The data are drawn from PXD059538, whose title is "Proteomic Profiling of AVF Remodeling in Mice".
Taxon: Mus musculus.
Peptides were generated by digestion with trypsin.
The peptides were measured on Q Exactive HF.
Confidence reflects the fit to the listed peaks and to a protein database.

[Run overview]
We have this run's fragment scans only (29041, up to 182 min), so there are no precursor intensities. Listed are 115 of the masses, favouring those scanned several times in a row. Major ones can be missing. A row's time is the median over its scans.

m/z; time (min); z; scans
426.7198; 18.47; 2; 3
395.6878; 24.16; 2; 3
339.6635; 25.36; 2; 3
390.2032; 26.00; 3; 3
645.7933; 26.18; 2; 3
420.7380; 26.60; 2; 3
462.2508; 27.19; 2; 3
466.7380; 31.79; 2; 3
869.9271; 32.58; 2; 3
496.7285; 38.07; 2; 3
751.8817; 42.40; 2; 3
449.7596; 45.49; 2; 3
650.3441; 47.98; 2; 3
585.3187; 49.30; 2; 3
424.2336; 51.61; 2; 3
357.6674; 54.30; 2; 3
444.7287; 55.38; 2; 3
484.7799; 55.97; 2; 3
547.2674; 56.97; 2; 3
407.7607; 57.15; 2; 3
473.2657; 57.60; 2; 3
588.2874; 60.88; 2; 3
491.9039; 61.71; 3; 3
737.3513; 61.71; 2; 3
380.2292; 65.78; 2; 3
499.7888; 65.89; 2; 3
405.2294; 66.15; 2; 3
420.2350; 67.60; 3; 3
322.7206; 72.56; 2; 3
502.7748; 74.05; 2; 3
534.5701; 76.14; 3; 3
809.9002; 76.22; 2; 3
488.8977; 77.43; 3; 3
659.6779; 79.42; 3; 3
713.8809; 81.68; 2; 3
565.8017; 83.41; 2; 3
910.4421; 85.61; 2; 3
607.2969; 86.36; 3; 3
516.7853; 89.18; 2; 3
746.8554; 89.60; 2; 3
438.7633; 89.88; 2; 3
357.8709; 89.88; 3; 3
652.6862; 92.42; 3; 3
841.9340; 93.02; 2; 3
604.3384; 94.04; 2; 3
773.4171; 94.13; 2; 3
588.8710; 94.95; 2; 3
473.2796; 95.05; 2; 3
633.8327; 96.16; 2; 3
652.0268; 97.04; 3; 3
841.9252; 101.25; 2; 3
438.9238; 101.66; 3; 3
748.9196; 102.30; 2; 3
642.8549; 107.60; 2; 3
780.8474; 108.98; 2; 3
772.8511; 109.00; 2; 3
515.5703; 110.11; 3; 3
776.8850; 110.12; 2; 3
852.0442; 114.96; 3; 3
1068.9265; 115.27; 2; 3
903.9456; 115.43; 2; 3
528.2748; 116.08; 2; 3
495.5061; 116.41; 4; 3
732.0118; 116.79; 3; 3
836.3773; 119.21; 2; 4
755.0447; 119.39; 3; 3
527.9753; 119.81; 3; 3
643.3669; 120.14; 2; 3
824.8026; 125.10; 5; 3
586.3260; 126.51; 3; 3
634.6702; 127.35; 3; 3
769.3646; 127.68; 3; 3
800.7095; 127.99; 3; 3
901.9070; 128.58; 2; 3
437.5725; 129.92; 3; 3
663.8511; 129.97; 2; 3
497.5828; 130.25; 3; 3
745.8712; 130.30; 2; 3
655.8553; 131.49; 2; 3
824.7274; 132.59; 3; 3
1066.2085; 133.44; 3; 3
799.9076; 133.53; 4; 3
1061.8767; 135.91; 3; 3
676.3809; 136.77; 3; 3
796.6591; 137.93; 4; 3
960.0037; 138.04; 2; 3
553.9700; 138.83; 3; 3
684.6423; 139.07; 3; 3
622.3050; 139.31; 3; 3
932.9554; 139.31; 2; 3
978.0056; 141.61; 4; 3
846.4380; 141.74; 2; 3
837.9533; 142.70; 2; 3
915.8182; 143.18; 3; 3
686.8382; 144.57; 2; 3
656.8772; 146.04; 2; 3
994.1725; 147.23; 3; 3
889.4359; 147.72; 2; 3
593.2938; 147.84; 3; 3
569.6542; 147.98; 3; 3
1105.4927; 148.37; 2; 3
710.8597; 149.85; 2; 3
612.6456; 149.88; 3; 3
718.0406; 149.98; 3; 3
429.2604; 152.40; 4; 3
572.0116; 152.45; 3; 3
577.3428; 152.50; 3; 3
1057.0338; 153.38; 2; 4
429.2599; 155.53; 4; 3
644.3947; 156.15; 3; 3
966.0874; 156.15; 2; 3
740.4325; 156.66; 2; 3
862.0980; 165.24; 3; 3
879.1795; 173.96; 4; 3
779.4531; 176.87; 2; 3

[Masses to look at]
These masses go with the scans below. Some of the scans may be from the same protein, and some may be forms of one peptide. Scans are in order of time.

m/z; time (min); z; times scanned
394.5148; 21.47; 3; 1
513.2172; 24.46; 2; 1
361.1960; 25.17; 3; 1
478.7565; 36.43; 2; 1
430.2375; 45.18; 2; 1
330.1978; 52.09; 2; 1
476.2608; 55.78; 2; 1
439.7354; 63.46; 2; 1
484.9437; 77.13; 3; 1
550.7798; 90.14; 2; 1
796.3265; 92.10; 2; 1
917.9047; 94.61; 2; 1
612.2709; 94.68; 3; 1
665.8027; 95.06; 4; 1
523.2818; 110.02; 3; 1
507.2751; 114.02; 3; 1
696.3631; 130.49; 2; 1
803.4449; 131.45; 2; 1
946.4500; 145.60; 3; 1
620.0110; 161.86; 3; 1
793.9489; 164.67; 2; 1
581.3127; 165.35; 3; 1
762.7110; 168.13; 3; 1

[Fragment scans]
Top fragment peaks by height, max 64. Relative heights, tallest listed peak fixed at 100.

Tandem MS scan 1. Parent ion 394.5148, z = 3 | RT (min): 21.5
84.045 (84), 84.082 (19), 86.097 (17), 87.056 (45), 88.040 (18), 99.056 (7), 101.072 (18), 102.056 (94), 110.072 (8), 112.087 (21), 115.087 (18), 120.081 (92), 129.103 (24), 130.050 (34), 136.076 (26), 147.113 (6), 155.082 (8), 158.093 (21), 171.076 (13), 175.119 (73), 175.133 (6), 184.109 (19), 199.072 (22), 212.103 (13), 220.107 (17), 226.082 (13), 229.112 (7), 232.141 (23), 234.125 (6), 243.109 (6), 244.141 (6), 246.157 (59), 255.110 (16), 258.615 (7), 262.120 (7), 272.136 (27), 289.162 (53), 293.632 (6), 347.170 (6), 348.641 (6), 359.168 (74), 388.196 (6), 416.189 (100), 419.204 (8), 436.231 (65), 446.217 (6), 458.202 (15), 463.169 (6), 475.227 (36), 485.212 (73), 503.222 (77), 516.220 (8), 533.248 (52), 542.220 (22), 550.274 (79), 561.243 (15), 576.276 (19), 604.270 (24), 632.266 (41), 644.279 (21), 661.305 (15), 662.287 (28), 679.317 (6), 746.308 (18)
Assignment: RSDGSENFNR (confidence 99%)
Peak assignments:
84.045 84 Imm-E-H2O
84.082 19 ?
86.097 17 ?
87.056 45 Imm-N
88.040 18 Imm-D
99.056 7 ?
101.072 18 ?
102.056 94 Imm-E
110.072 8 ?
112.087 21 Imm-R-NH3
115.087 18 ?
120.081 92 Imm-F
129.103 24 ?
130.050 34 ?
136.076 26 ?
147.113 6 ?
155.082 8 ?
158.093 21 y1-NH3
171.076 13 ?
175.119 73 y1
175.133 6 ?
184.109 19 ?
199.072 22 ?
212.103 13 ?
220.107 17 ?
226.082 13 ?
229.112 7 ?
232.141 23 ?
234.125 6 int(NF-CO)
243.109 6 b5-H2O++
244.141 6 b2
246.157 59 ?
255.110 16 ?
258.615 7 ?
262.120 7 int(NF)
272.136 27 y2-NH3
289.162 53 y2
293.632 6 ?
347.170 6 ?
348.641 6 ?
359.168 74 b3
388.196 6 a4
416.189 100 b4
419.204 8 y3-NH3
436.231 65 y3
446.217 6 ?
458.202 15 ?
463.169 6 ?
475.227 36 a5
485.212 73 b5-H2O
503.222 77 b5
516.220 8 ?
533.248 52 y4-NH3
542.220 22 ?
550.274 79 y4
561.243 15 ?
576.276 19 ?
604.270 24 a6
632.266 41 b6
644.279 21 ?
661.305 15 y5-H2O
662.287 28 y5-NH3
679.317 6 y5
746.308 18 b7

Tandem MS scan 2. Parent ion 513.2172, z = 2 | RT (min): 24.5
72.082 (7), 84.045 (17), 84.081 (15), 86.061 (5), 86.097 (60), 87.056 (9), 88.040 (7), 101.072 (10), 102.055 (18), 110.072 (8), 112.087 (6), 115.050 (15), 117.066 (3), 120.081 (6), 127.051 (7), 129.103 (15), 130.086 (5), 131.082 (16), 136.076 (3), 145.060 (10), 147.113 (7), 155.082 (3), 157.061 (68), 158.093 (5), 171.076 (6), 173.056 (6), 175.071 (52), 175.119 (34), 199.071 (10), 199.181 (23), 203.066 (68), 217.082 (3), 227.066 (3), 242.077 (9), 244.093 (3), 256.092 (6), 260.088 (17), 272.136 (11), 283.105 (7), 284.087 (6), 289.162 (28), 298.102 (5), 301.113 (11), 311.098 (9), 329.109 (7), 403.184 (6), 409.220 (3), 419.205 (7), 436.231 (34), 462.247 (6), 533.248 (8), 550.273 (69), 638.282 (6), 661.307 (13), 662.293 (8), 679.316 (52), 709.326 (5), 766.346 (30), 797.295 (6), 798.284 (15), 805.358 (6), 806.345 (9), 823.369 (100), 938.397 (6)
Against scan 1, this peptide measures about 156.10 Da lighter. Shared peaks include scan 1's y1, y2, y3, y4 and y5. Moved by the same mass: that scan's b3 to 203.066 (b2 here), b4 to 260.088 (b3 here).
Assignment: SDGSENFNR (confidence 99%)
Peak assignments:
72.082 7 ?
84.045 17 Imm-E-H2O
84.081 15 ?
86.061 5 ?
86.097 60 ?
87.056 9 Imm-N
88.040 7 Imm-D
101.072 10 ?
102.055 18 Imm-E
110.072 8 ?
112.087 6 Imm-R-NH3
115.050 15 ?
117.066 3 int(GS-CO)
120.081 6 Imm-F
127.051 7 int(GS-H2O)
129.103 15 ?
130.086 5 ?
131.082 16 ?
136.076 3 ?
145.060 10 int(GS)
147.113 7 ?
155.082 3 ?
157.061 68 ?
158.093 5 y1-NH3
171.076 6 ?
173.056 6 int(DG)
175.071 52 a2
175.119 34 y1
199.071 10 int(SE-H2O)
199.181 23 ?
203.066 68 b2
217.082 3 int(SE)
227.066 3 ?
242.077 9 b3-H2O
244.093 3 int(EN)
256.092 6 ?
260.088 17 b3
272.136 11 y2-NH3
283.105 7 ?
284.087 6 ?
289.162 28 y2
298.102 5 ?
301.113 11 ?
311.098 9 ?
329.109 7 b4-H2O
403.184 6 y7-H2O++
409.220 3 ?
419.205 7 y3-NH3
436.231 34 y3
462.247 6 ?
533.248 8 y4-NH3
550.273 69 y4
638.282 6 ?
661.307 13 y5-H2O
662.293 8 y5-NH3
679.316 52 y5
709.326 5 ?
766.346 30 y6
797.295 6 ?
798.284 15 ?
805.358 6 y7-H2O
806.345 9 y7-NH3
823.369 100 y7
938.397 6 y8

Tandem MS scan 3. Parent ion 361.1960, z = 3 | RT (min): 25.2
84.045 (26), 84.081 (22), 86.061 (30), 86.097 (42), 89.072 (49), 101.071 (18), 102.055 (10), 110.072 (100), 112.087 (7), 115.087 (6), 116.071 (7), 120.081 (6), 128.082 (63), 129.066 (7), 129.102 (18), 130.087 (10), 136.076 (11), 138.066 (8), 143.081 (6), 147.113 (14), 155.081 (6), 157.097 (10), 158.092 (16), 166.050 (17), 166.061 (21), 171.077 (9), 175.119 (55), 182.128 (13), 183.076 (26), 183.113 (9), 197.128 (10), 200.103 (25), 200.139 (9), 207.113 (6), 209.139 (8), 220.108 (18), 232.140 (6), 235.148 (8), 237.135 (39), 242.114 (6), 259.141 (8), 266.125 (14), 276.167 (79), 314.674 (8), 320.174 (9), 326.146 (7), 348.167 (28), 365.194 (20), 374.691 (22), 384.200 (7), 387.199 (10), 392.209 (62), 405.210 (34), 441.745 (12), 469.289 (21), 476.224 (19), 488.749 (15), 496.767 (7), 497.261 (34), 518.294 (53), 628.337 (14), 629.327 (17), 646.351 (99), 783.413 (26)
Assignment: AQVHQLETR (confidence 99%)
Peak assignments:
84.045 26 Imm-E-H2O
84.081 22 ?
86.061 30 ?
86.097 42 Imm-L/I
89.072 49 ?
101.071 18 Imm-Q
102.055 10 Imm-E
110.072 100 Imm-H
112.087 7 Imm-R-NH3
115.087 6 ?
116.071 7 ?
120.081 6 ?
128.082 63 ?
129.066 7 ?
129.102 18 ?
130.087 10 ?
136.076 11 ?
138.066 8 ?
143.081 6 ?
147.113 14 ?
155.081 6 ?
157.097 10 ?
158.092 16 y1-NH3
166.050 17 ?
166.061 21 ?
171.077 9 ?
175.119 55 y1
182.128 13 ?
183.076 26 b2-NH3
183.113 9 ?
197.128 10 ?
200.103 25 b2
200.139 9 ?
207.113 6 ?
209.139 8 int(VH-CO)
220.108 18 ?
232.140 6 ?
235.148 8 ?
237.135 39 int(VH)
242.114 6 ?
259.141 8 y2-NH3
266.125 14 int(HQ)
276.167 79 y2
314.674 8 y5-H2O++
320.174 9 ?
326.146 7 ?
348.167 28 ?
365.194 20 int(QVH)
374.691 22 ?
384.200 7 ?
387.199 10 y3-H2O
392.209 62 y6++
405.210 34 y3
441.745 12 y7++
469.289 21 ?
476.224 19 ?
488.749 15 ?
496.767 7 y8-H2O++
497.261 34 y8-NH3++
518.294 53 y4
628.337 14 y5-H2O
629.327 17 y5-NH3
646.351 99 y5
783.413 26 y6

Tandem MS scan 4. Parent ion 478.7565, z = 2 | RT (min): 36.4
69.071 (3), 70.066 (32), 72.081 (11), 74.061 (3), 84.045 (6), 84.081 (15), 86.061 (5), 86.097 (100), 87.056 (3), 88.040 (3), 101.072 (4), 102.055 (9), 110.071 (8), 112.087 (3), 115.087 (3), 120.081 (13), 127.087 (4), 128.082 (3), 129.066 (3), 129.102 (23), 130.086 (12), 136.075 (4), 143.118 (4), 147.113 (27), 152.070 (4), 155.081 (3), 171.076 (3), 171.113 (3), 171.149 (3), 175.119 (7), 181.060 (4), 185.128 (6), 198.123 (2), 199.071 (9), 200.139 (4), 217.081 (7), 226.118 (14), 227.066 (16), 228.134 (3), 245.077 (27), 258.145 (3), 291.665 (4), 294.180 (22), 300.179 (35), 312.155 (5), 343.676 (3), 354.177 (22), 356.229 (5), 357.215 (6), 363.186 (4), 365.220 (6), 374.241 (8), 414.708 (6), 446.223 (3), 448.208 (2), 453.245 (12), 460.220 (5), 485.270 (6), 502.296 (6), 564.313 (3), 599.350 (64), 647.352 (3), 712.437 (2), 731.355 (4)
Assignment: EDIPQQVK (confidence 99%)
Peak assignments:
69.071 3 ?
70.066 32 Imm-P
72.081 11 Imm-V
74.061 3 ?
84.045 6 Imm-E-H2O
84.081 15 Imm-K-NH3
86.061 5 ?
86.097 100 Imm-L/I
87.056 3 ?
88.040 3 Imm-D
101.072 4 Imm-Q
102.055 9 a1
110.071 8 ?
112.087 3 ?
115.087 3 ?
120.081 13 ?
127.087 4 ?
128.082 3 ?
129.066 3 ?
129.102 23 y1-H2O
130.086 12 y1-NH3
136.075 4 ?
143.118 4 ?
147.113 27 y1
152.070 4 ?
155.081 3 ?
171.076 3 ?
171.113 3 ?
171.149 3 ?
175.119 7 ?
181.060 4 ?
185.128 6 ?
198.123 2 int(PQ-CO)
199.071 9 ?
200.139 4 int(QV-CO)
217.081 7 a2
226.118 14 int(PQ)
227.066 16 b2-H2O
228.134 3 int(QV)
245.077 27 b2
258.145 3 ?
291.665 4 y5-NH3++
294.180 22 ?
300.179 35 y5++
312.155 5 ?
343.676 3 ?
354.177 22 int(PQQ)
356.229 5 y3-H2O
357.215 6 y3-NH3
363.186 4 ?
365.220 6 ?
374.241 8 y3
414.708 6 ?
446.223 3 ?
448.208 2 ?
453.245 12 int(PQQV)
460.220 5 ?
485.270 6 y4-NH3
502.296 6 y4
564.313 3 ?
599.350 64 y5
647.352 3 ?
712.437 2 y6
731.355 4 ?

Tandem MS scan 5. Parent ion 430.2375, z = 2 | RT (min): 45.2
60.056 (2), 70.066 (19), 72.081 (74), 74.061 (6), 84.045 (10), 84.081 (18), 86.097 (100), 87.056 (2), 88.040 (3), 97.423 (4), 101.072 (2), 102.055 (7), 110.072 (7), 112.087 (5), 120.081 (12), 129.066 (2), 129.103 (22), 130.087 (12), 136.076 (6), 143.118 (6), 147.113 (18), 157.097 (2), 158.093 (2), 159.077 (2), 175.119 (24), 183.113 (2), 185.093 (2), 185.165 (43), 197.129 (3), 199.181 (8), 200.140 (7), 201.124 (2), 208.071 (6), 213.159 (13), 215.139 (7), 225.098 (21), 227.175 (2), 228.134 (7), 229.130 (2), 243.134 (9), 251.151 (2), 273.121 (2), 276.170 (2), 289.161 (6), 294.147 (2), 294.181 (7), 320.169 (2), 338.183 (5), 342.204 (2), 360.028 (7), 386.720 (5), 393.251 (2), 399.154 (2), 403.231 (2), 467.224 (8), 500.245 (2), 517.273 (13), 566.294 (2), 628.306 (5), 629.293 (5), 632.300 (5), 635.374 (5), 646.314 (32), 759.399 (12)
Assignment: SHIEVFK (confidence 99%)
Peak assignments:
60.056 2 ?
70.066 19 ?
72.081 74 Imm-V
74.061 6 ?
84.045 10 Imm-E-H2O
84.081 18 Imm-K-NH3
86.097 100 Imm-L/I
87.056 2 ?
88.040 3 ?
97.423 4 ?
101.072 2 ?
102.055 7 Imm-E
110.072 7 Imm-H
112.087 5 ?
120.081 12 Imm-F
129.066 2 ?
129.103 22 y1-H2O
130.087 12 y1-NH3
136.076 6 ?
143.118 6 ?
147.113 18 y1
157.097 2 ?
158.093 2 ?
159.077 2 ?
175.119 24 ?
183.113 2 ?
185.093 2 ?
185.165 43 ?
197.129 3 ?
199.181 8 ?
200.140 7 ?
201.124 2 ?
208.071 6 ?
213.159 13 ?
215.139 7 int(IE-CO)
225.098 21 b2
227.175 2 ?
228.134 7 ?
229.130 2 ?
243.134 9 int(IE)
251.151 2 int(HI)
273.121 2 ?
276.170 2 y2-H2O
289.161 6 ?
294.147 2 ?
294.181 7 y2
320.169 2 b3-H2O
338.183 5 b3
342.204 2 int(IEV)
360.028 7 ?
386.720 5 y6++
393.251 2 y3
399.154 2 ?
403.231 2 ?
467.224 8 b4
500.245 2 ?
517.273 13 ?
566.294 2 b5
628.306 5 ?
629.293 5 ?
632.300 5 ?
635.374 5 y5
646.314 32 ?
759.399 12 ?

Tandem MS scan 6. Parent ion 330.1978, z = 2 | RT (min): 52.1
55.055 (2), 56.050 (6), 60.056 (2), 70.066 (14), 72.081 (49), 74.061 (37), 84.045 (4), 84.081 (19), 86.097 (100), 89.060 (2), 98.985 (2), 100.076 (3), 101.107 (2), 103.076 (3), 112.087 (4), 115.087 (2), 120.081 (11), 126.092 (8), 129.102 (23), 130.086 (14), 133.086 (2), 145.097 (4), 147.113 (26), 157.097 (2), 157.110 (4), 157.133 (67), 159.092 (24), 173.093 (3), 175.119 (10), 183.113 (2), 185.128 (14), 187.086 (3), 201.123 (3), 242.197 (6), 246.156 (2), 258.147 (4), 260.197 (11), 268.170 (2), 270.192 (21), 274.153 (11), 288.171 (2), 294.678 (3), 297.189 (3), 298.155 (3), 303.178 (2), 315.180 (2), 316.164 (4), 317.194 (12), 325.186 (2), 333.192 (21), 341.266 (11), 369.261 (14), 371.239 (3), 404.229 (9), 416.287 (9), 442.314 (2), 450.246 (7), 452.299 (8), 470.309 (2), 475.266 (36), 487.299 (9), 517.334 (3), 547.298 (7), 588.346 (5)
Assignment: none found

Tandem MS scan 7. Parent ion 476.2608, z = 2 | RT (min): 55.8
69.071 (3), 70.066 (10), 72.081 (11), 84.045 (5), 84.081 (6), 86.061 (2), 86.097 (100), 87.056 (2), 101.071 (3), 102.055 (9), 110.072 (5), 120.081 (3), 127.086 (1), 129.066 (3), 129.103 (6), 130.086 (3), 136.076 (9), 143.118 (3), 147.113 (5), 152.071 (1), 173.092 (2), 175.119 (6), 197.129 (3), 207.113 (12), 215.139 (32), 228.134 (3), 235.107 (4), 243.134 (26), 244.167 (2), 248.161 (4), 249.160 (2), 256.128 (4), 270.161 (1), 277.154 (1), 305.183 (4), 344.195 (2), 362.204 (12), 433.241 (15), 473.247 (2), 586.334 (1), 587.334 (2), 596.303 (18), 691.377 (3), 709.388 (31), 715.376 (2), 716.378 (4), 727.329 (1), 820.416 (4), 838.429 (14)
Assignment: IELYAGGTK (confidence 99%)
Peak assignments:
69.071 3 ?
70.066 10 ?
72.081 11 ?
84.045 5 Imm-E-H2O
84.081 6 Imm-K-NH3
86.061 2 ?
86.097 100 Imm-L/I
87.056 2 ?
101.071 3 int(AG-CO)
102.055 9 Imm-E
110.072 5 ?
120.081 3 ?
127.086 1 ?
129.066 3 int(AG)
129.103 6 y1-H2O
130.086 3 y1-NH3
136.076 9 Imm-Y
143.118 3 ?
147.113 5 y1
152.071 1 ?
173.092 2 y4-NH3++
175.119 6 ?
197.129 3 ?
207.113 12 int(YA-CO)
215.139 32 a2
228.134 3 ?
235.107 4 int(YA)
243.134 26 b2
244.167 2 ?
248.161 4 y2
249.160 2 int(LY-CO)
256.128 4 ?
270.161 1 ?
277.154 1 int(LY)
305.183 4 y3
344.195 2 y4-H2O
362.204 12 y4
433.241 15 y5
473.247 2 ?
586.334 1 ?
587.334 2 ?
596.303 18 y6
691.377 3 y7-H2O
709.388 31 y7
715.376 2 ?
716.378 4 ?
727.329 1 ?
820.416 4 y8-H2O
838.429 14 y8

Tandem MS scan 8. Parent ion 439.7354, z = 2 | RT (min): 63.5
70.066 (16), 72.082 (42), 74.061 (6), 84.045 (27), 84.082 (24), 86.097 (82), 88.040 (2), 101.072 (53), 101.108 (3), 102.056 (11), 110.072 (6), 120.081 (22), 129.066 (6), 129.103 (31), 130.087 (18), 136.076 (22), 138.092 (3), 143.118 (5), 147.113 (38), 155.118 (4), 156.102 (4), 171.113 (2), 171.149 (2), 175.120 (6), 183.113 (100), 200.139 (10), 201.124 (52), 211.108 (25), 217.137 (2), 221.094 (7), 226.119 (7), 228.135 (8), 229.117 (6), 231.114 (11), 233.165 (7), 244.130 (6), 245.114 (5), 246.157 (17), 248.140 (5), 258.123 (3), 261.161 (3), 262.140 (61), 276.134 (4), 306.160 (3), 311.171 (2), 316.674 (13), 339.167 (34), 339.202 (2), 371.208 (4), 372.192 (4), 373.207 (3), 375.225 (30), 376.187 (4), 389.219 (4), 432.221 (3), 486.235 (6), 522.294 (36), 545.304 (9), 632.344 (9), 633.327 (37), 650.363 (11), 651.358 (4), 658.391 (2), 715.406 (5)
Assignment: EVQFLDK (confidence 99%)
Peak assignments:
70.066 16 ?
72.082 42 Imm-V
74.061 6 ?
84.045 27 Imm-E-H2O
84.082 24 Imm-K-NH3
86.097 82 Imm-L/I
88.040 2 Imm-D
101.072 53 Imm-Q
101.108 3 Imm-K
102.056 11 a1
110.072 6 ?
120.081 22 Imm-F
129.066 6 ?
129.103 31 y1-H2O
130.087 18 y1-NH3
136.076 22 ?
138.092 3 ?
143.118 5 ?
147.113 38 y1
155.118 4 ?
156.102 4 ?
171.113 2 ?
171.149 2 ?
175.120 6 ?
183.113 100 ?
200.139 10 int(VQ-CO)
201.124 52 a2
211.108 25 b2-H2O
217.137 2 ?
221.094 7 ?
226.119 7 ?
228.135 8 int(VQ)
229.117 6 b2
231.114 11 ?
233.165 7 int(FL-CO)
244.130 6 y2-H2O
245.114 5 y2-NH3
246.157 17 ?
248.140 5 int(QF-CO)
258.123 3 ?
261.161 3 int(FL)
262.140 61 y2
276.134 4 int(QF)
306.160 3 ?
311.171 2 ?
316.674 13 y5-H2O++
339.167 34 b3-H2O
339.202 2 ?
371.208 4 ?
372.192 4 ?
373.207 3 ?
375.225 30 y3
376.187 4 int(FLD)
389.219 4 int(QFL)
432.221 3 ?
486.235 6 b4-H2O
522.294 36 y4
545.304 9 ?
632.344 9 y5-H2O
633.327 37 y5-NH3
650.363 11 ?
651.358 4 ?
658.391 2 ?
715.406 5 ?

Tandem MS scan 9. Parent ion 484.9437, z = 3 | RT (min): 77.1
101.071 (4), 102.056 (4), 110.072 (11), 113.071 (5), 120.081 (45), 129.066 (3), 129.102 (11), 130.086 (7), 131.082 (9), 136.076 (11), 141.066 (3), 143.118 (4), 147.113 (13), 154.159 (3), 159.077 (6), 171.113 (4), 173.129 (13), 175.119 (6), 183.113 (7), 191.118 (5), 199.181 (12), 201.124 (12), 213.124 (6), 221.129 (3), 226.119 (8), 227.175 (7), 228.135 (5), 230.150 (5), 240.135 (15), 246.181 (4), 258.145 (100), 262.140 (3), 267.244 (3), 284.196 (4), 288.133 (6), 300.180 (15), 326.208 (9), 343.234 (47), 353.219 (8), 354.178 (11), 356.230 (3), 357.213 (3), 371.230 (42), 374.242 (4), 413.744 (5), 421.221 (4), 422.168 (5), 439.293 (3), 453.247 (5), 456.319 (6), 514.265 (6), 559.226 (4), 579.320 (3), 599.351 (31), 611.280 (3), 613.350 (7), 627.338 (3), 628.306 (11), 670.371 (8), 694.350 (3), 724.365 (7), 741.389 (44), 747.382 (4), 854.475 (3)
Compared with scan 4, the neutral mass is about 496.31 Da heavier. The peaks in common include that scan's y1, y3, y5 and y5++. Shifted by that mass: scan 4's b2 to 741.389 (b6 here).
Assignment: LNLREDIPQQVK (confidence 99%)
Peak assignments:
101.071 4 Imm-Q
102.056 4 Imm-E
110.072 11 ?
113.071 5 ?
120.081 45 ?
129.066 3 ?
129.102 11 y1-H2O
130.086 7 y1-NH3
131.082 9 ?
136.076 11 ?
141.066 3 ?
143.118 4 ?
147.113 13 y1
154.159 3 ?
159.077 6 ?
171.113 4 ?
173.129 13 ?
175.119 6 ?
183.113 7 ?
191.118 5 ?
199.181 12 ?
201.124 12 ?
213.124 6 ?
221.129 3 ?
226.119 8 ?
227.175 7 ?
228.135 5 b2
230.150 5 ?
240.135 15 ?
246.181 4 y2
258.145 100 ?
262.140 3 ?
267.244 3 ?
284.196 4 ?
288.133 6 ?
300.180 15 y5++
326.208 9 ?
343.234 47 ?
353.219 8 ?
354.178 11 int(PQQ)
356.230 3 y3-H2O
357.213 3 y3-NH3
371.230 42 ?
374.242 4 y3
413.744 5 ?
421.221 4 ?
422.168 5 ?
439.293 3 ?
453.247 5 int(PQQV)
456.319 6 ?
514.265 6 int(LRED)
559.226 4 ?
579.320 3 ?
599.351 31 y5
611.280 3 ?
613.350 7 y10++
627.338 3 ?
628.306 11 ?
670.371 8 y11++
694.350 3 ?
724.365 7 b6-NH3
741.389 44 b6
747.382 4 ?
854.475 3 b7

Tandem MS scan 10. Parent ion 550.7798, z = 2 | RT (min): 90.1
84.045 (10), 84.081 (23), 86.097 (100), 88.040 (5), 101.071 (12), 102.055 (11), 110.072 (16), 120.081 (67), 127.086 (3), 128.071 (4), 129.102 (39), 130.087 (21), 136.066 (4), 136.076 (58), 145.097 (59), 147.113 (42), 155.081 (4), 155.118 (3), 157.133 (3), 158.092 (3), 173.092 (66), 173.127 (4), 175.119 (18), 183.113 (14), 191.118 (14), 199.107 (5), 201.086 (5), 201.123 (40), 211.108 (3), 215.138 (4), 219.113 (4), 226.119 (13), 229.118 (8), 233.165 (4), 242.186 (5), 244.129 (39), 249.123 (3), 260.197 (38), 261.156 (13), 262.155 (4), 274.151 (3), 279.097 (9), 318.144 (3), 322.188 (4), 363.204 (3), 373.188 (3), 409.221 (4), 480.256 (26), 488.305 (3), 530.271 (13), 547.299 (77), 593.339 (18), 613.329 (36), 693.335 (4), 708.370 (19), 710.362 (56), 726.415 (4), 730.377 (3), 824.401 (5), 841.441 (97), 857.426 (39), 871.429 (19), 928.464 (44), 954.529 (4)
Assignment: TAAFYPQFR (confidence 99%)
Peak assignments:
84.045 10 Imm-Q-NH3
84.081 23 ?
86.097 100 ?
88.040 5 ?
101.071 12 Imm-Q
102.055 11 ?
110.072 16 ?
120.081 67 Imm-F
127.086 3 ?
128.071 4 ?
129.102 39 ?
130.087 21 ?
136.066 4 ?
136.076 58 Imm-Y
145.097 59 a2
147.113 42 ?
155.081 4 b2-H2O
155.118 3 ?
157.133 3 ?
158.092 3 y1-NH3
173.092 66 b2
173.127 4 ?
175.119 18 y1
183.113 14 ?
191.118 14 int(AF-CO)
199.107 5 ?
201.086 5 ?
201.123 40 ?
211.108 3 ?
215.138 4 ?
219.113 4 int(AF)
226.119 13 b3-H2O
229.118 8 ?
233.165 4 ?
242.186 5 ?
244.129 39 b3
249.123 3 ?
260.197 38 ?
261.156 13 ?
262.155 4 ?
274.151 3 y4++
279.097 9 ?
318.144 3 ?
322.188 4 y2
363.204 3 ?
373.188 3 b4-H2O
409.221 4 ?
480.256 26 ?
488.305 3 ?
530.271 13 y4-NH3
547.299 77 y4
593.339 18 ?
613.329 36 ?
693.335 4 y5-NH3
708.370 19 ?
710.362 56 y5
726.415 4 ?
730.377 3 ?
824.401 5 ?
841.441 97 ?
857.426 39 y6
871.429 19 ?
928.464 44 y7
954.529 4 ?

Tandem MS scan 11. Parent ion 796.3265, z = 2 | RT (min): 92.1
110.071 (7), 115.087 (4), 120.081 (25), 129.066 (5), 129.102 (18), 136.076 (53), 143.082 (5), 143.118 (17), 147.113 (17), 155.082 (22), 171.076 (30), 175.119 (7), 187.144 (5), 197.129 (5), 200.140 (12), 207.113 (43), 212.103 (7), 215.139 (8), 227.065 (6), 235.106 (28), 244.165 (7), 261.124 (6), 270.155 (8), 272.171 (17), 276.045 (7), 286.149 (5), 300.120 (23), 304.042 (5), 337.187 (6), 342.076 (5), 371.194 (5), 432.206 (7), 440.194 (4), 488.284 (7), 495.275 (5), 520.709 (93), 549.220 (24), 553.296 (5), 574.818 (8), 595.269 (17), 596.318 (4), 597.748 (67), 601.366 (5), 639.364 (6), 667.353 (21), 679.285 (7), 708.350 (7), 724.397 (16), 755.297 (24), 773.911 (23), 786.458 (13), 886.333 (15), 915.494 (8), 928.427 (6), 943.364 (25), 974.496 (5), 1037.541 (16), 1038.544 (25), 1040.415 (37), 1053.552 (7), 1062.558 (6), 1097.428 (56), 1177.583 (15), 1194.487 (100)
Assignment: SFYPGPGMC(+57.02)YC(+57.02)PR (confidence 99%)
Peak assignments:
110.071 7 ?
115.087 4 ?
120.081 25 Imm-F
129.066 5 ?
129.102 18 ?
136.076 53 Imm-Y
143.082 5 ?
143.118 17 ?
147.113 17 ?
155.082 22 int(PG)
171.076 30 ?
175.119 7 y1
187.144 5 ?
197.129 5 ?
200.140 12 ?
207.113 43 a2
212.103 7 int(GPG)
215.139 8 ?
227.065 6 ?
235.106 28 b2
244.165 7 ?
261.124 6 int(YP)
270.155 8 ?
272.171 17 y2
276.045 7 ?
286.149 5 ?
300.120 23 ?
304.042 5 ?
337.187 6 ?
342.076 5 ?
371.194 5 ?
432.206 7 y3
440.194 4 int(PGPGM)
488.284 7 ?
495.275 5 ?
520.709 93 y8++
549.220 24 y9++
553.296 5 ?
574.818 8 ?
595.269 17 y4
596.318 4 ?
597.748 67 y10++
601.366 5 ?
639.364 6 ?
667.353 21 ?
679.285 7 y11++
708.350 7 ?
724.397 16 ?
755.297 24 y5
773.911 23 ?
786.458 13 ?
886.333 15 y6
915.494 8 ?
928.427 6 ?
943.364 25 y7
974.496 5 ?
1037.541 16 ?
1038.544 25 ?
1040.415 37 y8
1053.552 7 ?
1062.558 6 ?
1097.428 56 y9
1177.583 15 ?
1194.487 100 y10

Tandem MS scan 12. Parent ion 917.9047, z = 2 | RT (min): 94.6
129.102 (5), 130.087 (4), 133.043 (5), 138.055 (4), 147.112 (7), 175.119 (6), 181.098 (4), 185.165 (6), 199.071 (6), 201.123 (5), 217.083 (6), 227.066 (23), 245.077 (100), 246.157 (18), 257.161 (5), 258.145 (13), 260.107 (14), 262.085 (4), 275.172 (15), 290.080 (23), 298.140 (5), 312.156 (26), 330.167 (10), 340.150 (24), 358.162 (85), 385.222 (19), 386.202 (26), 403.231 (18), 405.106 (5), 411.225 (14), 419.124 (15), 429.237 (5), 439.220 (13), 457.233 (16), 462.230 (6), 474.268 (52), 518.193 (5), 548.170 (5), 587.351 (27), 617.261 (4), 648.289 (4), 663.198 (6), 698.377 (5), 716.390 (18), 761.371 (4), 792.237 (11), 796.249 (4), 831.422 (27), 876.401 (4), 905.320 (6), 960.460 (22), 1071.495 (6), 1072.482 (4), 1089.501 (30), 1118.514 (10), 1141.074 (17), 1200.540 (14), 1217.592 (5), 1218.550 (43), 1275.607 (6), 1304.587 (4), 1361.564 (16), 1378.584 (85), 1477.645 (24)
Assignment: EDIVC(+57.02)EEEDELAQQK (confidence 99%)
Peak assignments:
129.102 5 y1-H2O
130.087 4 y1-NH3
133.043 5 Imm-C(cam)
138.055 4 ?
147.112 7 y1
175.119 6 ?
181.098 4 ?
185.165 6 ?
199.071 6 ?
201.123 5 ?
217.083 6 a2
227.066 23 b2-H2O
245.077 100 b2
246.157 18 ?
257.161 5 y2-H2O
258.145 13 y2-NH3
260.107 14 int(VC(+57.02))
262.085 4 int(C(+57.02)E-CO)
275.172 15 y2
290.080 23 int(C(+57.02)E)
298.140 5 ?
312.156 26 ?
330.167 10 a3
340.150 24 b3-H2O
358.162 85 b3
385.222 19 y3-H2O
386.202 26 y3-NH3
403.231 18 y3
405.106 5 ?
411.225 14 ?
419.124 15 int(C(+57.02)EE)
429.237 5 a4
439.220 13 b4-H2O
457.233 16 b4
462.230 6 ?
474.268 52 y4
518.193 5 int(VC(+57.02)EE)
548.170 5 int(C(+57.02)EEE)
587.351 27 y5
617.261 4 b5
648.289 4 ?
663.198 6 ?
698.377 5 ?
716.390 18 y6
761.371 4 ?
792.237 11 ?
796.249 4 ?
831.422 27 y7
876.401 4 ?
905.320 6 ?
960.460 22 y8
1071.495 6 y9-H2O
1072.482 4 y9-NH3
1089.501 30 y9
1118.514 10 ?
1141.074 17 ?
1200.540 14 y10-H2O
1217.592 5 ?
1218.550 43 y10
1275.607 6 ?
1304.587 4 ?
1361.564 16 ?
1378.584 85 y11
1477.645 24 y12

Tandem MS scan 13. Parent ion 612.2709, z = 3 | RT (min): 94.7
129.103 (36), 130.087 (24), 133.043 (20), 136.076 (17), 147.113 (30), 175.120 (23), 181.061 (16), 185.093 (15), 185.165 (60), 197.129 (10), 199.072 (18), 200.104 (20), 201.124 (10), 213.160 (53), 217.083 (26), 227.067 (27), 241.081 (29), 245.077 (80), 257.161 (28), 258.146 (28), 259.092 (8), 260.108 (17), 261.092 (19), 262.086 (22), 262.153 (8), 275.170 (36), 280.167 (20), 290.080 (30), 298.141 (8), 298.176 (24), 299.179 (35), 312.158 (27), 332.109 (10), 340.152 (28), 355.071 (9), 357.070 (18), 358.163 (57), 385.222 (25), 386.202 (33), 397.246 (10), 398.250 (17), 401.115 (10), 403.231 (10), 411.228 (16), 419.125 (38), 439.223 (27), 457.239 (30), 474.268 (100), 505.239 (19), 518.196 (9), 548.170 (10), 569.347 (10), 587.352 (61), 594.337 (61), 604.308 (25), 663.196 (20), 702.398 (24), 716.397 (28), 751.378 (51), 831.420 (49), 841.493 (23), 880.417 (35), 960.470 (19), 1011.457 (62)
Same neutral mass as scan 12, at another charge and at about the same time. The peaks in common include that scan's y1, y2, y3, y4, y5, y6, y7 and y8.
Assignment: EDIVC(+57.02)EEEDELAQQK (confidence 99%)
Peak assignments:
129.103 36 y1-H2O
130.087 24 y1-NH3
133.043 20 Imm-C(cam)
136.076 17 ?
147.113 30 y1
175.120 23 ?
181.061 16 ?
185.093 15 ?
185.165 60 ?
197.129 10 ?
199.072 18 ?
200.104 20 ?
201.124 10 ?
213.160 53 ?
217.083 26 a2
227.067 27 b2-H2O
241.081 29 ?
245.077 80 b2
257.161 28 y2-H2O
258.146 28 y2-NH3
259.092 8 ?
260.108 17 ?
261.092 19 ?
262.086 22 ?
262.153 8 ?
275.170 36 y2
280.167 20 ?
290.080 30 ?
298.141 8 ?
298.176 24 ?
299.179 35 ?
312.158 27 ?
332.109 10 ?
340.152 28 b3-H2O
355.071 9 ?
357.070 18 ?
358.163 57 b3
385.222 25 y3-H2O
386.202 33 y3-NH3
397.246 10 ?
398.250 17 ?
401.115 10 int(C(+57.02)EE-H2O)
403.231 10 y3
411.228 16 ?
419.125 38 int(C(+57.02)EE)
439.223 27 b4-H2O
457.239 30 y4-NH3
474.268 100 y4
505.239 19 ?
518.196 9 int(VC(+57.02)EE)
548.170 10 int(C(+57.02)EEE)
569.347 10 ?
587.352 61 y5
594.337 61 ?
604.308 25 ?
663.196 20 ?
702.398 24 ?
716.397 28 y6
751.378 51 ?
831.420 49 y7
841.493 23 ?
880.417 35 ?
960.470 19 y8
1011.457 62 ?
Likely co-fragmented peptide: VLMEFVENSR/2 at m/z 612.31, with y1 = 175.120, b2 = 213.160, y2 = 262.153, y4 = 505.239, y5 = 604.308, y6 = 751.378, y7 = 880.417, y8 = 1011.457

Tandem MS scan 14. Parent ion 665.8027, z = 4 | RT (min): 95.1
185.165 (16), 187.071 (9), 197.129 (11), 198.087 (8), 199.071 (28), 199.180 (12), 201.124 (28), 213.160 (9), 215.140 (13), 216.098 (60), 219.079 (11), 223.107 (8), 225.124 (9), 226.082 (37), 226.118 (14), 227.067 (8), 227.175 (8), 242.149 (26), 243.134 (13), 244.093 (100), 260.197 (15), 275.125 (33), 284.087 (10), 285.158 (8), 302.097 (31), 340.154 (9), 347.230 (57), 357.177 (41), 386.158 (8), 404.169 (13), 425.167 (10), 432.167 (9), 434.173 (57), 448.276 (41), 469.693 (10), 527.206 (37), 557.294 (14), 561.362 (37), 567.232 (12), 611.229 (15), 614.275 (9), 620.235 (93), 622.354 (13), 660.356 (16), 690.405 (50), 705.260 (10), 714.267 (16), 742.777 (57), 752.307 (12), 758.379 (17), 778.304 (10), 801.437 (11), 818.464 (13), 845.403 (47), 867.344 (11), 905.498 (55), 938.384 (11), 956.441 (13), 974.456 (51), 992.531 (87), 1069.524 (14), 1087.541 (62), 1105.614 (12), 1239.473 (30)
Assignment: HHEYGQDADADMGGALSSQELTSLK (confidence 99%)
Peak assignments:
185.165 16 ?
187.071 9 int(DA)
197.129 11 int(LT-H2O)
198.087 8 int(SQ-H2O)
199.071 28 ?
199.180 12 ?
201.124 28 int(LS)
213.160 9 ?
215.140 13 int(LT)
216.098 60 int(SQ)
219.079 11 ?
223.107 8 ?
225.124 9 int(EL-H2O)
226.082 37 ?
226.118 14 ?
227.067 8 ?
227.175 8 ?
242.149 26 int(GAL)
243.134 13 int(EL)
244.093 100 int(QD)
260.197 15 y2
275.125 33 b2
284.087 10 ?
285.158 8 ?
302.097 31 int(DAD)
340.154 9 ?
347.230 57 y3
357.177 41 ?
386.158 8 b3-H2O
404.169 13 b3
425.167 10 b7-H2O++
432.167 9 ?
434.173 57 b7++
448.276 41 y4
469.693 10 b8++
527.206 37 b9++
557.294 14 ?
561.362 37 y5
567.232 12 b4
611.229 15 b11-H2O++
614.275 9 ?
620.235 93 b11++
622.354 13 ?
660.356 16 ?
690.405 50 y6
705.260 10 b13-H2O++
714.267 16 b13++
742.777 57 b14++
752.307 12 b6
758.379 17 ?
778.304 10 b15++
801.437 11 y7-NH3
818.464 13 y7
845.403 47 ?
867.344 11 b7
905.498 55 y8
938.384 11 b8
956.441 13 ?
974.456 51 ?
992.531 87 y9
1069.524 14 ?
1087.541 62 ?
1105.614 12 y10
1239.473 30 b11

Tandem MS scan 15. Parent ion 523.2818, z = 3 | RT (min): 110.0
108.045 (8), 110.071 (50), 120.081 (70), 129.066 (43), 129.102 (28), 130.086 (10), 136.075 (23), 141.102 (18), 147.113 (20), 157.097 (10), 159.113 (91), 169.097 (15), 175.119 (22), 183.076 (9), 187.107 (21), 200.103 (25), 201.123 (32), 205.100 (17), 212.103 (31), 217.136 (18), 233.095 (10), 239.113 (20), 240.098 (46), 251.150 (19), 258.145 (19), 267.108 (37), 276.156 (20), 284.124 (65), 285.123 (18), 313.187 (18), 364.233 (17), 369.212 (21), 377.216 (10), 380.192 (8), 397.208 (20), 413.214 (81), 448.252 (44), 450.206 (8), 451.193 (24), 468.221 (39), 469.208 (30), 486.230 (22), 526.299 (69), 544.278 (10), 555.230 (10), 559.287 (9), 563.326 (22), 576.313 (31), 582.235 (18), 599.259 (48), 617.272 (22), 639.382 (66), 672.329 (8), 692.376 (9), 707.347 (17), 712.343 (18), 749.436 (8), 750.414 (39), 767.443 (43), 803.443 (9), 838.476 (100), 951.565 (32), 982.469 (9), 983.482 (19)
Assignment: QQQTMIAQLLHEK (confidence 99%)
Peak assignments:
108.045 8 ?
110.071 50 Imm-H
120.081 70 ?
129.066 43 ?
129.102 28 y1-H2O
130.086 10 y1-NH3
136.075 23 ?
141.102 18 ?
147.113 20 y1
157.097 10 ?
159.113 91 ?
169.097 15 ?
175.119 22 ?
183.076 9 ?
187.107 21 ?
200.103 25 int(AQ)
201.123 32 ?
205.100 17 int(TM-CO)
212.103 31 ?
217.136 18 ?
233.095 10 int(TM)
239.113 20 b2-H2O
240.098 46 b2-NH3
251.150 19 int(LH)
258.145 19 y2-H2O
267.108 37 int(HE)
276.156 20 y2
284.124 65 ?
285.123 18 ?
313.187 18 int(IAQ)
364.233 17 int(LLH)
369.212 21 ?
377.216 10 ?
380.192 8 int(LHE)
397.208 20 ?
413.214 81 y3
448.252 44 ?
450.206 8 ?
451.193 24 ?
468.221 39 b4-H2O
469.208 30 b4-NH3
486.230 22 b4
526.299 69 y4
544.278 10 ?
555.230 10 ?
559.287 9 ?
563.326 22 ?
576.313 31 ?
582.235 18 ?
599.259 48 b5-H2O
617.272 22 b5
639.382 66 y5
672.329 8 ?
692.376 9 ?
707.347 17 ?
712.343 18 b6-H2O
749.436 8 y6-H2O
750.414 39 y6-NH3
767.443 43 y6
803.443 9 ?
838.476 100 y7
951.565 32 y8
982.469 9 ?
983.482 19 ?

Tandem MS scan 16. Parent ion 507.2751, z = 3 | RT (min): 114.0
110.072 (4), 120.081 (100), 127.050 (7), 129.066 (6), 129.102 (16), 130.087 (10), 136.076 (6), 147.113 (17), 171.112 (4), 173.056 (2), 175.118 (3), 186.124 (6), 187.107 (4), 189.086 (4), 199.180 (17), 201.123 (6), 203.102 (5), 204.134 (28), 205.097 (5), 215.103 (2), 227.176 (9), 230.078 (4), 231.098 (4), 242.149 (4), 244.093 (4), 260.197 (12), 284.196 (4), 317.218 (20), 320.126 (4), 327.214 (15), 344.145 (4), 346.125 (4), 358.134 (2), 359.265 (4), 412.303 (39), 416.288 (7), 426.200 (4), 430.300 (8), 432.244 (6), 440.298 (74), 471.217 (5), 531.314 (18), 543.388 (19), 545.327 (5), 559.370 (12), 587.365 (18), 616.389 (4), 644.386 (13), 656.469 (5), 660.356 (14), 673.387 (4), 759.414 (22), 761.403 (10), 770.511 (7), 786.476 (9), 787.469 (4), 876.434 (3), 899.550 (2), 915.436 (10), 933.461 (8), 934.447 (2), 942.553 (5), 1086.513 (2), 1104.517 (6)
Assignment: RLGIFGDTEDVLGK (confidence 99%)
Peak assignments:
110.072 4 ?
120.081 100 Imm-F
127.050 7 ?
129.066 6 ?
129.102 16 y1-H2O
130.087 10 y1-NH3
136.076 6 ?
147.113 17 y1
171.112 4 int(LG)
173.056 2 int(GD)
175.118 3 ?
186.124 6 y2-H2O
187.107 4 y2-NH3
189.086 4 ?
199.180 17 ?
201.123 6 ?
203.102 5 int(TE-CO)
204.134 28 y2
205.097 5 int(FG)
215.103 2 int(DV)
227.176 9 ?
230.078 4 ?
231.098 4 int(TE)
242.149 4 ?
244.093 4 ?
260.197 12 ?
284.196 4 int(LGI)
317.218 20 y3
320.126 4 int(FGD)
327.214 15 b3
344.145 4 int(EDV)
346.125 4 int(DTE)
358.134 2 ?
359.265 4 ?
412.303 39 a4
416.288 7 y4
426.200 4 ?
430.300 8 ?
432.244 6 ?
440.298 74 b4
471.217 5 ?
531.314 18 y5
543.388 19 ?
545.327 5 ?
559.370 12 a5
587.365 18 b5
616.389 4 a6
644.386 13 b6
656.469 5 ?
660.356 14 y6
673.387 4 ?
759.414 22 b7
761.403 10 y7
770.511 7 ?
786.476 9 ?
787.469 4 ?
876.434 3 y8
899.550 2 ?
915.436 10 y9-H2O
933.461 8 ?
934.447 2 ?
942.553 5 ?
1086.513 2 b10-H2O
1104.517 6 ?
Likely co-fragmented peptide: AGDNILAVLK/2 at m/z 507.30, with b2 = 129.066, b3 = 244.093, y2 = 260.197, b4 = 358.134, y3 = 359.265, y4 = 430.300, b5 = 471.217, y5 = 543.388, y6 = 656.469, y7 = 770.511

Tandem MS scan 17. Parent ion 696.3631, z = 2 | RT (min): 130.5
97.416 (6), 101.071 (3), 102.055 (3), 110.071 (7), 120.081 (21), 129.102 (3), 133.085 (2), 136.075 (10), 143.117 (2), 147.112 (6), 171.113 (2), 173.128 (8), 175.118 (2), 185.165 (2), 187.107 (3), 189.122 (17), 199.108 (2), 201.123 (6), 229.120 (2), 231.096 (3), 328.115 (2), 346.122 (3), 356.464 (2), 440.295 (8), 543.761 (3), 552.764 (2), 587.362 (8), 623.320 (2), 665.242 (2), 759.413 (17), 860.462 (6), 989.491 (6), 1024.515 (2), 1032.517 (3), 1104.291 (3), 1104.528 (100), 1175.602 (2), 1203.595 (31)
Against scan 16, the neutral mass is about 128.09 Da lighter. Recurring here: that scan's b4, b5 and b7. Moved by the same mass: that scan's y3 to 189.122 (y2 here).
Assignment: RLGIFGDTEDVLG (confidence 99%)
Peak assignments:
97.416 6 ?
101.071 3 ?
102.055 3 Imm-E
110.071 7 ?
120.081 21 Imm-F
129.102 3 ?
133.085 2 ?
136.075 10 ?
143.117 2 ?
147.112 6 ?
171.113 2 y2-H2O
173.128 8 ?
175.118 2 ?
185.165 2 ?
187.107 3 ?
189.122 17 y2
199.108 2 ?
201.123 6 ?
229.120 2 ?
231.096 3 int(TE)
328.115 2 int(DTE-H2O)
346.122 3 int(DTE)
356.464 2 ?
440.295 8 b4
543.761 3 b10-H2O++
552.764 2 b10++
587.362 8 b5
623.320 2 ?
665.242 2 ?
759.413 17 b7
860.462 6 b8
989.491 6 b9
1024.515 2 ?
1032.517 3 ?
1104.291 3 ?
1104.528 100 b10
1175.602 2 a11
1203.595 31 b11

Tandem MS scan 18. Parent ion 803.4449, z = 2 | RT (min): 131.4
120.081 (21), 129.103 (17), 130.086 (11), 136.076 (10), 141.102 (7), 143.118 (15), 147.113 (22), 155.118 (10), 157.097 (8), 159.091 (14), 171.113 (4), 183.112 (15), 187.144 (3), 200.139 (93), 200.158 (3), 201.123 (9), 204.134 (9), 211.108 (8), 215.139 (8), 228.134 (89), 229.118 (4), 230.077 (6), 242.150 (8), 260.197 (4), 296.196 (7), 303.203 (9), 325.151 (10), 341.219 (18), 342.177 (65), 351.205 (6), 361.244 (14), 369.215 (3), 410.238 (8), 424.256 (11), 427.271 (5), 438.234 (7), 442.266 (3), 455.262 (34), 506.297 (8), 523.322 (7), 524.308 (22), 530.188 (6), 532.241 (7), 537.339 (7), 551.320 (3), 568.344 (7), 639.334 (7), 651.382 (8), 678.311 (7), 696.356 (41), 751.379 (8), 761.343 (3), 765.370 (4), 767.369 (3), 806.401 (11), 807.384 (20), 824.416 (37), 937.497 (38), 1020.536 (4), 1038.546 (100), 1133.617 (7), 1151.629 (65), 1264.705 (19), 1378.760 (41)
Assignment: NINLLTIQGDYTLK (confidence 99%)
Peak assignments:
120.081 21 ?
129.103 17 y1-H2O
130.086 11 y1-NH3
136.076 10 Imm-Y
141.102 7 ?
143.118 15 ?
147.113 22 y1
155.118 10 ?
157.097 8 ?
159.091 14 ?
171.113 4 ?
183.112 15 ?
187.144 3 int(LT-CO)
200.139 93 a2
200.158 3 ?
201.123 9 ?
204.134 9 ?
211.108 8 b2-NH3
215.139 8 int(LT)
228.134 89 b2
229.118 4 ?
230.077 6 ?
242.150 8 int(IQ)
260.197 4 y2
296.196 7 ?
303.203 9 ?
325.151 10 b3-NH3
341.219 18 int(INL)
342.177 65 b3
351.205 6 ?
361.244 14 y3
369.215 3 ?
410.238 8 ?
424.256 11 ?
427.271 5 ?
438.234 7 b4-NH3
442.266 3 int(NLLT)
455.262 34 b4
506.297 8 y4-H2O
523.322 7 ?
524.308 22 y4
530.188 6 ?
532.241 7 ?
537.339 7 ?
551.320 3 b5-NH3
568.344 7 b5
639.334 7 y5
651.382 8 b6-H2O
678.311 7 ?
696.356 41 y6
751.379 8 ?
761.343 3 ?
765.370 4 ?
767.369 3 ?
806.401 11 y7-H2O
807.384 20 y7-NH3
824.416 37 y7
937.497 38 y8
1020.536 4 y9-H2O
1038.546 100 y9
1133.617 7 y10-H2O
1151.629 65 y10
1264.705 19 y11
1378.760 41 y12

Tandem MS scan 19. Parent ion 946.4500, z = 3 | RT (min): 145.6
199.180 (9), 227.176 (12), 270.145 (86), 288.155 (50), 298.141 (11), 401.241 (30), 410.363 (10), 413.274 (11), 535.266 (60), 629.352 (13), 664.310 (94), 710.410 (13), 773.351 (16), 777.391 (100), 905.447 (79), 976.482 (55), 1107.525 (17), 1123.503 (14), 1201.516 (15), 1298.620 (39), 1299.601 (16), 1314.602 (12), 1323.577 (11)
Assignment: SSILLDVKPWDDETDM(+15.99)AQLETC(+57.02)VR (confidence 75%) or SSILLDVKPW(+15.99)DDETDMAQLETC(+57.02)VR (confidence 15%)
The site of the modification is ambiguous.
Peak assignments, taking the likeliest candidate:
199.180 9 int(IL-CO)
227.176 12 int(IL)
270.145 86 b3-H2O
288.155 50 b3
298.141 11 ?
401.241 30 b4
410.363 10 ?
413.274 11 ?
535.266 60 y4
629.352 13 b6
664.310 94 y5
710.410 13 b7-H2O
773.351 16 ?
777.391 100 y6
905.447 79 y7
976.482 55 y8
1107.525 17 ?
1123.503 14 y9
1201.516 15 ?
1298.620 39 ?
1299.601 16 ?
1314.602 12 ?
1323.577 11 b23-NH3++

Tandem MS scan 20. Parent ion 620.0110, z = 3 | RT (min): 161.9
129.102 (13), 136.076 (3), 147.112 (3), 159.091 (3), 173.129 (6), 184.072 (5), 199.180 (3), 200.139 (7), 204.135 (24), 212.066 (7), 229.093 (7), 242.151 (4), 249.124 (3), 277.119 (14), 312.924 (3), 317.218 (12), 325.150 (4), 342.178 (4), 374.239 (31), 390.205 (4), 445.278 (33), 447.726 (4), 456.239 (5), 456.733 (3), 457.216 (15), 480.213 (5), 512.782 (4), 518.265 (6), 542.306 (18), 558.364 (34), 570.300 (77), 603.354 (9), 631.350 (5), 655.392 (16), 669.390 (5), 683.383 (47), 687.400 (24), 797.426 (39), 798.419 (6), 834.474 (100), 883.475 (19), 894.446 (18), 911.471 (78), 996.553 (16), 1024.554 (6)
Assignment: DRANLINNIFELAGLGK (confidence 99%)
Peak assignments:
129.102 13 y1-H2O
136.076 3 ?
147.112 3 y1
159.091 3 ?
173.129 6 ?
184.072 5 ?
199.180 3 ?
200.139 7 ?
204.135 24 y2
212.066 7 ?
229.093 7 int(NN)
242.151 4 int(LAG)
249.124 3 int(FE-CO)
277.119 14 int(FE)
312.924 3 ?
317.218 12 y3
325.150 4 ?
342.178 4 int(INN)
374.239 31 y4
390.205 4 int(IFE)
445.278 33 y5
447.726 4 b8-NH3++
456.239 5 b8++
456.733 3 ?
457.216 15 b4
480.213 5 ?
512.782 4 b9++
518.265 6 ?
542.306 18 a5
558.364 34 y6
570.300 77 b5
603.354 9 ?
631.350 5 ?
655.392 16 a6
669.390 5 y7-H2O
683.383 47 b6
687.400 24 y7
797.426 39 b7
798.419 6 ?
834.474 100 y8
883.475 19 a8
894.446 18 b8-NH3
911.471 78 b8
996.553 16 a9
1024.554 6 b9

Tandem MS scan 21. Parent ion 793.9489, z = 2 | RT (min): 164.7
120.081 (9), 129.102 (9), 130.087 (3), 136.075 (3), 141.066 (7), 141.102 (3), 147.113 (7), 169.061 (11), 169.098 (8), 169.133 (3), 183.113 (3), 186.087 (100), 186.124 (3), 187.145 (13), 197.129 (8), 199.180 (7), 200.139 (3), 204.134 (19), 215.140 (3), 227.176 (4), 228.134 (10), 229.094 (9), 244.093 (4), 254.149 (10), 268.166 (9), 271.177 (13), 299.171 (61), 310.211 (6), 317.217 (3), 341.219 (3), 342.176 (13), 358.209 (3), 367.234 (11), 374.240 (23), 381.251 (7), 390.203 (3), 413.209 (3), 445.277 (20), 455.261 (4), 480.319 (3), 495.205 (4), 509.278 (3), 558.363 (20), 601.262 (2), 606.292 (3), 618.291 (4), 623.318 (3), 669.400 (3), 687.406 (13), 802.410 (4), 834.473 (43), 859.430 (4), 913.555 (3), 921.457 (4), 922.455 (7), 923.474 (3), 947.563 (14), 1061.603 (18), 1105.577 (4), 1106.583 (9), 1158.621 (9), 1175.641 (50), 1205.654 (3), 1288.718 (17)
Relative to scan 20, this peptide measures about 271.13 Da lighter. The peaks in common include scan 20's y1, y2, y3, y4, y5, y6, y7 and y8. Moved by the same mass: scan 20's b4 to 186.087 (b2 here), b5 to 299.171 (b3 here).
Assignment: ANLINNIFELAGLGK (confidence 99%)
Peak assignments:
120.081 9 Imm-F
129.102 9 y1-H2O
130.087 3 y1-NH3
136.075 3 ?
141.066 7 ?
141.102 3 ?
147.113 7 y1
169.061 11 b2-NH3
169.098 8 ?
169.133 3 ?
183.113 3 ?
186.087 100 b2
186.124 3 y2-H2O
187.145 13 ?
197.129 8 ?
199.180 7 int(LI-CO)
200.139 3 int(NL-CO)
204.134 19 y2
215.140 3 ?
227.176 4 int(LI)
228.134 10 int(NL)
229.094 9 int(NN)
244.093 4 ?
254.149 10 ?
268.166 9 ?
271.177 13 a3
299.171 61 b3
310.211 6 ?
317.217 3 y3
341.219 3 int(NLI)
342.176 13 int(INN)
358.209 3 ?
367.234 11 ?
374.240 23 y4
381.251 7 ?
390.203 3 int(IFE)
413.209 3 ?
445.277 20 y5
455.261 4 int(NLIN)
480.319 3 ?
495.205 4 ?
509.278 3 ?
558.363 20 y6
601.262 2 ?
606.292 3 ?
618.291 4 ?
623.318 3 b6-NH3
669.400 3 y7-H2O
687.406 13 y7
802.410 4 ?
834.473 43 y8
859.430 4 ?
913.555 3 ?
921.457 4 ?
922.455 7 ?
923.474 3 ?
947.563 14 y9
1061.603 18 y10
1105.577 4 ?
1106.583 9 ?
1158.621 9 y11-NH3
1175.641 50 y11
1205.654 3 ?
1288.718 17 y12

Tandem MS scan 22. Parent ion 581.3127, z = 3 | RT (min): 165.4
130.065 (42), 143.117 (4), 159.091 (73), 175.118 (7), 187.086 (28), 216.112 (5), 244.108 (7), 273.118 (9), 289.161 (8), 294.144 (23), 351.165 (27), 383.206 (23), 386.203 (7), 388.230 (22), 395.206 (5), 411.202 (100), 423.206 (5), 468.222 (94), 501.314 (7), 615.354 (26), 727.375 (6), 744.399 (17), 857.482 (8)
Assignment: SGQLLWEALENLVNR (confidence 99%)
Peak assignments:
130.065 42 ?
143.117 4 ?
159.091 73 Imm-W
175.118 7 y1
187.086 28 ?
216.112 5 ?
244.108 7 ?
273.118 9 b3
289.161 8 y2
294.144 23 ?
351.165 27 ?
383.206 23 ?
386.203 7 b4
388.230 22 y3
395.206 5 ?
411.202 100 ?
423.206 5 ?
468.222 94 ?
501.314 7 y4
615.354 26 y5
727.375 6 y6-NH3
744.399 17 y6
857.482 8 y7

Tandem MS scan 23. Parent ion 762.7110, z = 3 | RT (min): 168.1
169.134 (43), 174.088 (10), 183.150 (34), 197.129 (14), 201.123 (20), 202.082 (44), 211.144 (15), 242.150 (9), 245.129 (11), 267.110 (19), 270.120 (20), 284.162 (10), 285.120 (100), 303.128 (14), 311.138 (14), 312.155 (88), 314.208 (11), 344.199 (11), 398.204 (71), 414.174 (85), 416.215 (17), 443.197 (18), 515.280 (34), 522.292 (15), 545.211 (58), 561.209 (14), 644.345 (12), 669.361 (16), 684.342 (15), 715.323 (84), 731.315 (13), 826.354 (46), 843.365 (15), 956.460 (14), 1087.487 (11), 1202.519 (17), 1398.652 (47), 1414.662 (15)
Assignment: NSTIVFPLPVDM(+15.99)LQGIMGSNH (confidence 95%)
Peak assignments:
169.134 43 int(PV-CO)
174.088 10 a2
183.150 34 int(PL-CO)
197.129 14 int(PV)
201.123 20 ?
202.082 44 b2
211.144 15 int(PL)
242.150 9 int(LQ)
245.129 11 int(FP)
267.110 19 ?
270.120 20 y2
284.162 10 ?
285.120 100 b3-H2O
303.128 14 b3
311.138 14 ?
312.155 88 int(PVD)
314.208 11 int(TIV)
344.199 11 int(VFP)
398.204 71 b4-H2O
414.174 85 y4
416.215 17 b4
443.197 18 ?
515.280 34 b5
522.292 15 int(PLPVD)
545.211 58 y5
561.209 14 ?
644.345 12 b6-H2O
669.361 16 ?
684.342 15 ?
715.323 84 y7
731.315 13 ?
826.354 46 y8-NH3
843.365 15 y8
956.460 14 y9
1087.487 11 ?
1202.519 17 ?
1398.652 47 ?
1414.662 15 y13

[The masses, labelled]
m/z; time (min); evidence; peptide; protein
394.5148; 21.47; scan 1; RSDGSENFNR; Fgl1
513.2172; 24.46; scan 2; SDGSENFNR; Fgl1
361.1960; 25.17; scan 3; AQVHQLETR; Fgl1
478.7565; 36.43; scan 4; EDIPQQVK; Svs3a
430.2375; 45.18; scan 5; SHIEVFK; Naga
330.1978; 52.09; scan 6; unknown; -
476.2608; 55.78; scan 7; IELYAGGTK; Svs3a
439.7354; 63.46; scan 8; EVQFLDK; Fgl1
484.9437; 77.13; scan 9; LNLREDIPQQVK; Svs3a
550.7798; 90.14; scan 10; TAAFYPQFR; Svs3a
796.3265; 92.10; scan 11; SFYPGPGMC(+57.02)YC(+57.02)PR; Svs3a
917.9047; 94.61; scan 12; EDIVC(+57.02)EEEDELAQQK; Svs3a
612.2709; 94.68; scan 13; EDIVC(+57.02)EEEDELAQQK; Svs3a
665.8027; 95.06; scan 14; HHEYGQDADADMGGALSSQELTSLK; Svs3a
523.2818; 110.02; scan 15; QQQTMIAQLLHEK; Fgl1
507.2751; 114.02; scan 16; RLGIFGDTEDVLGK; Atp2a3
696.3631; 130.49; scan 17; RLGIFGDTEDVLG; Atp2a3
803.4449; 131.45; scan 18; NINLLTIQGDYTLK; Fgl1
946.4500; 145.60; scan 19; SSILLDVKPWDDETDM(+15.99)AQLETC(+57.02)VR (site uncertain); Eef1d
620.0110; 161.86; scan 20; DRANLINNIFELAGLGK; Lnpep
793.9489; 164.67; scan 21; ANLINNIFELAGLGK; Lnpep
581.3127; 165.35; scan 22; SGQLLWEALENLVNR; Inf2
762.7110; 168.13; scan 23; NSTIVFPLPVDM(+15.99)LQGIMGSNH; Stom

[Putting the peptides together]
- Scans 1, 2, 3, 8, 15 and 18: 6 peptides of Fibrinogen-like protein 1 (Fgl1, Q71KU9). These scans cover residues 37-45, 48-67, 128-137 and 162-175 of its 314 residues.
- Scans 4, 7, 9, 10, 11, 12, 13 and 14: 7 peptides of Seminal vesicle secretory protein 3A (Svs3a, F2Z472). These scans cover residues 21-29, 69-108, 163-174, 207-215 and 241-253 of its 265 residues.
- Scans 16 and 17: 2 peptides of Sarcoplasmic/endoplasmic reticulum calcium ATPase 3 (Atp2a3, Q64518). These scans cover residues 638-651 of its 999 residues.
- Scans 20 and 21: 2 peptides of Leucyl-cystinyl aminopeptidase (Lnpep, Q8C129). These scans cover residues 727-743 of its 1025 residues.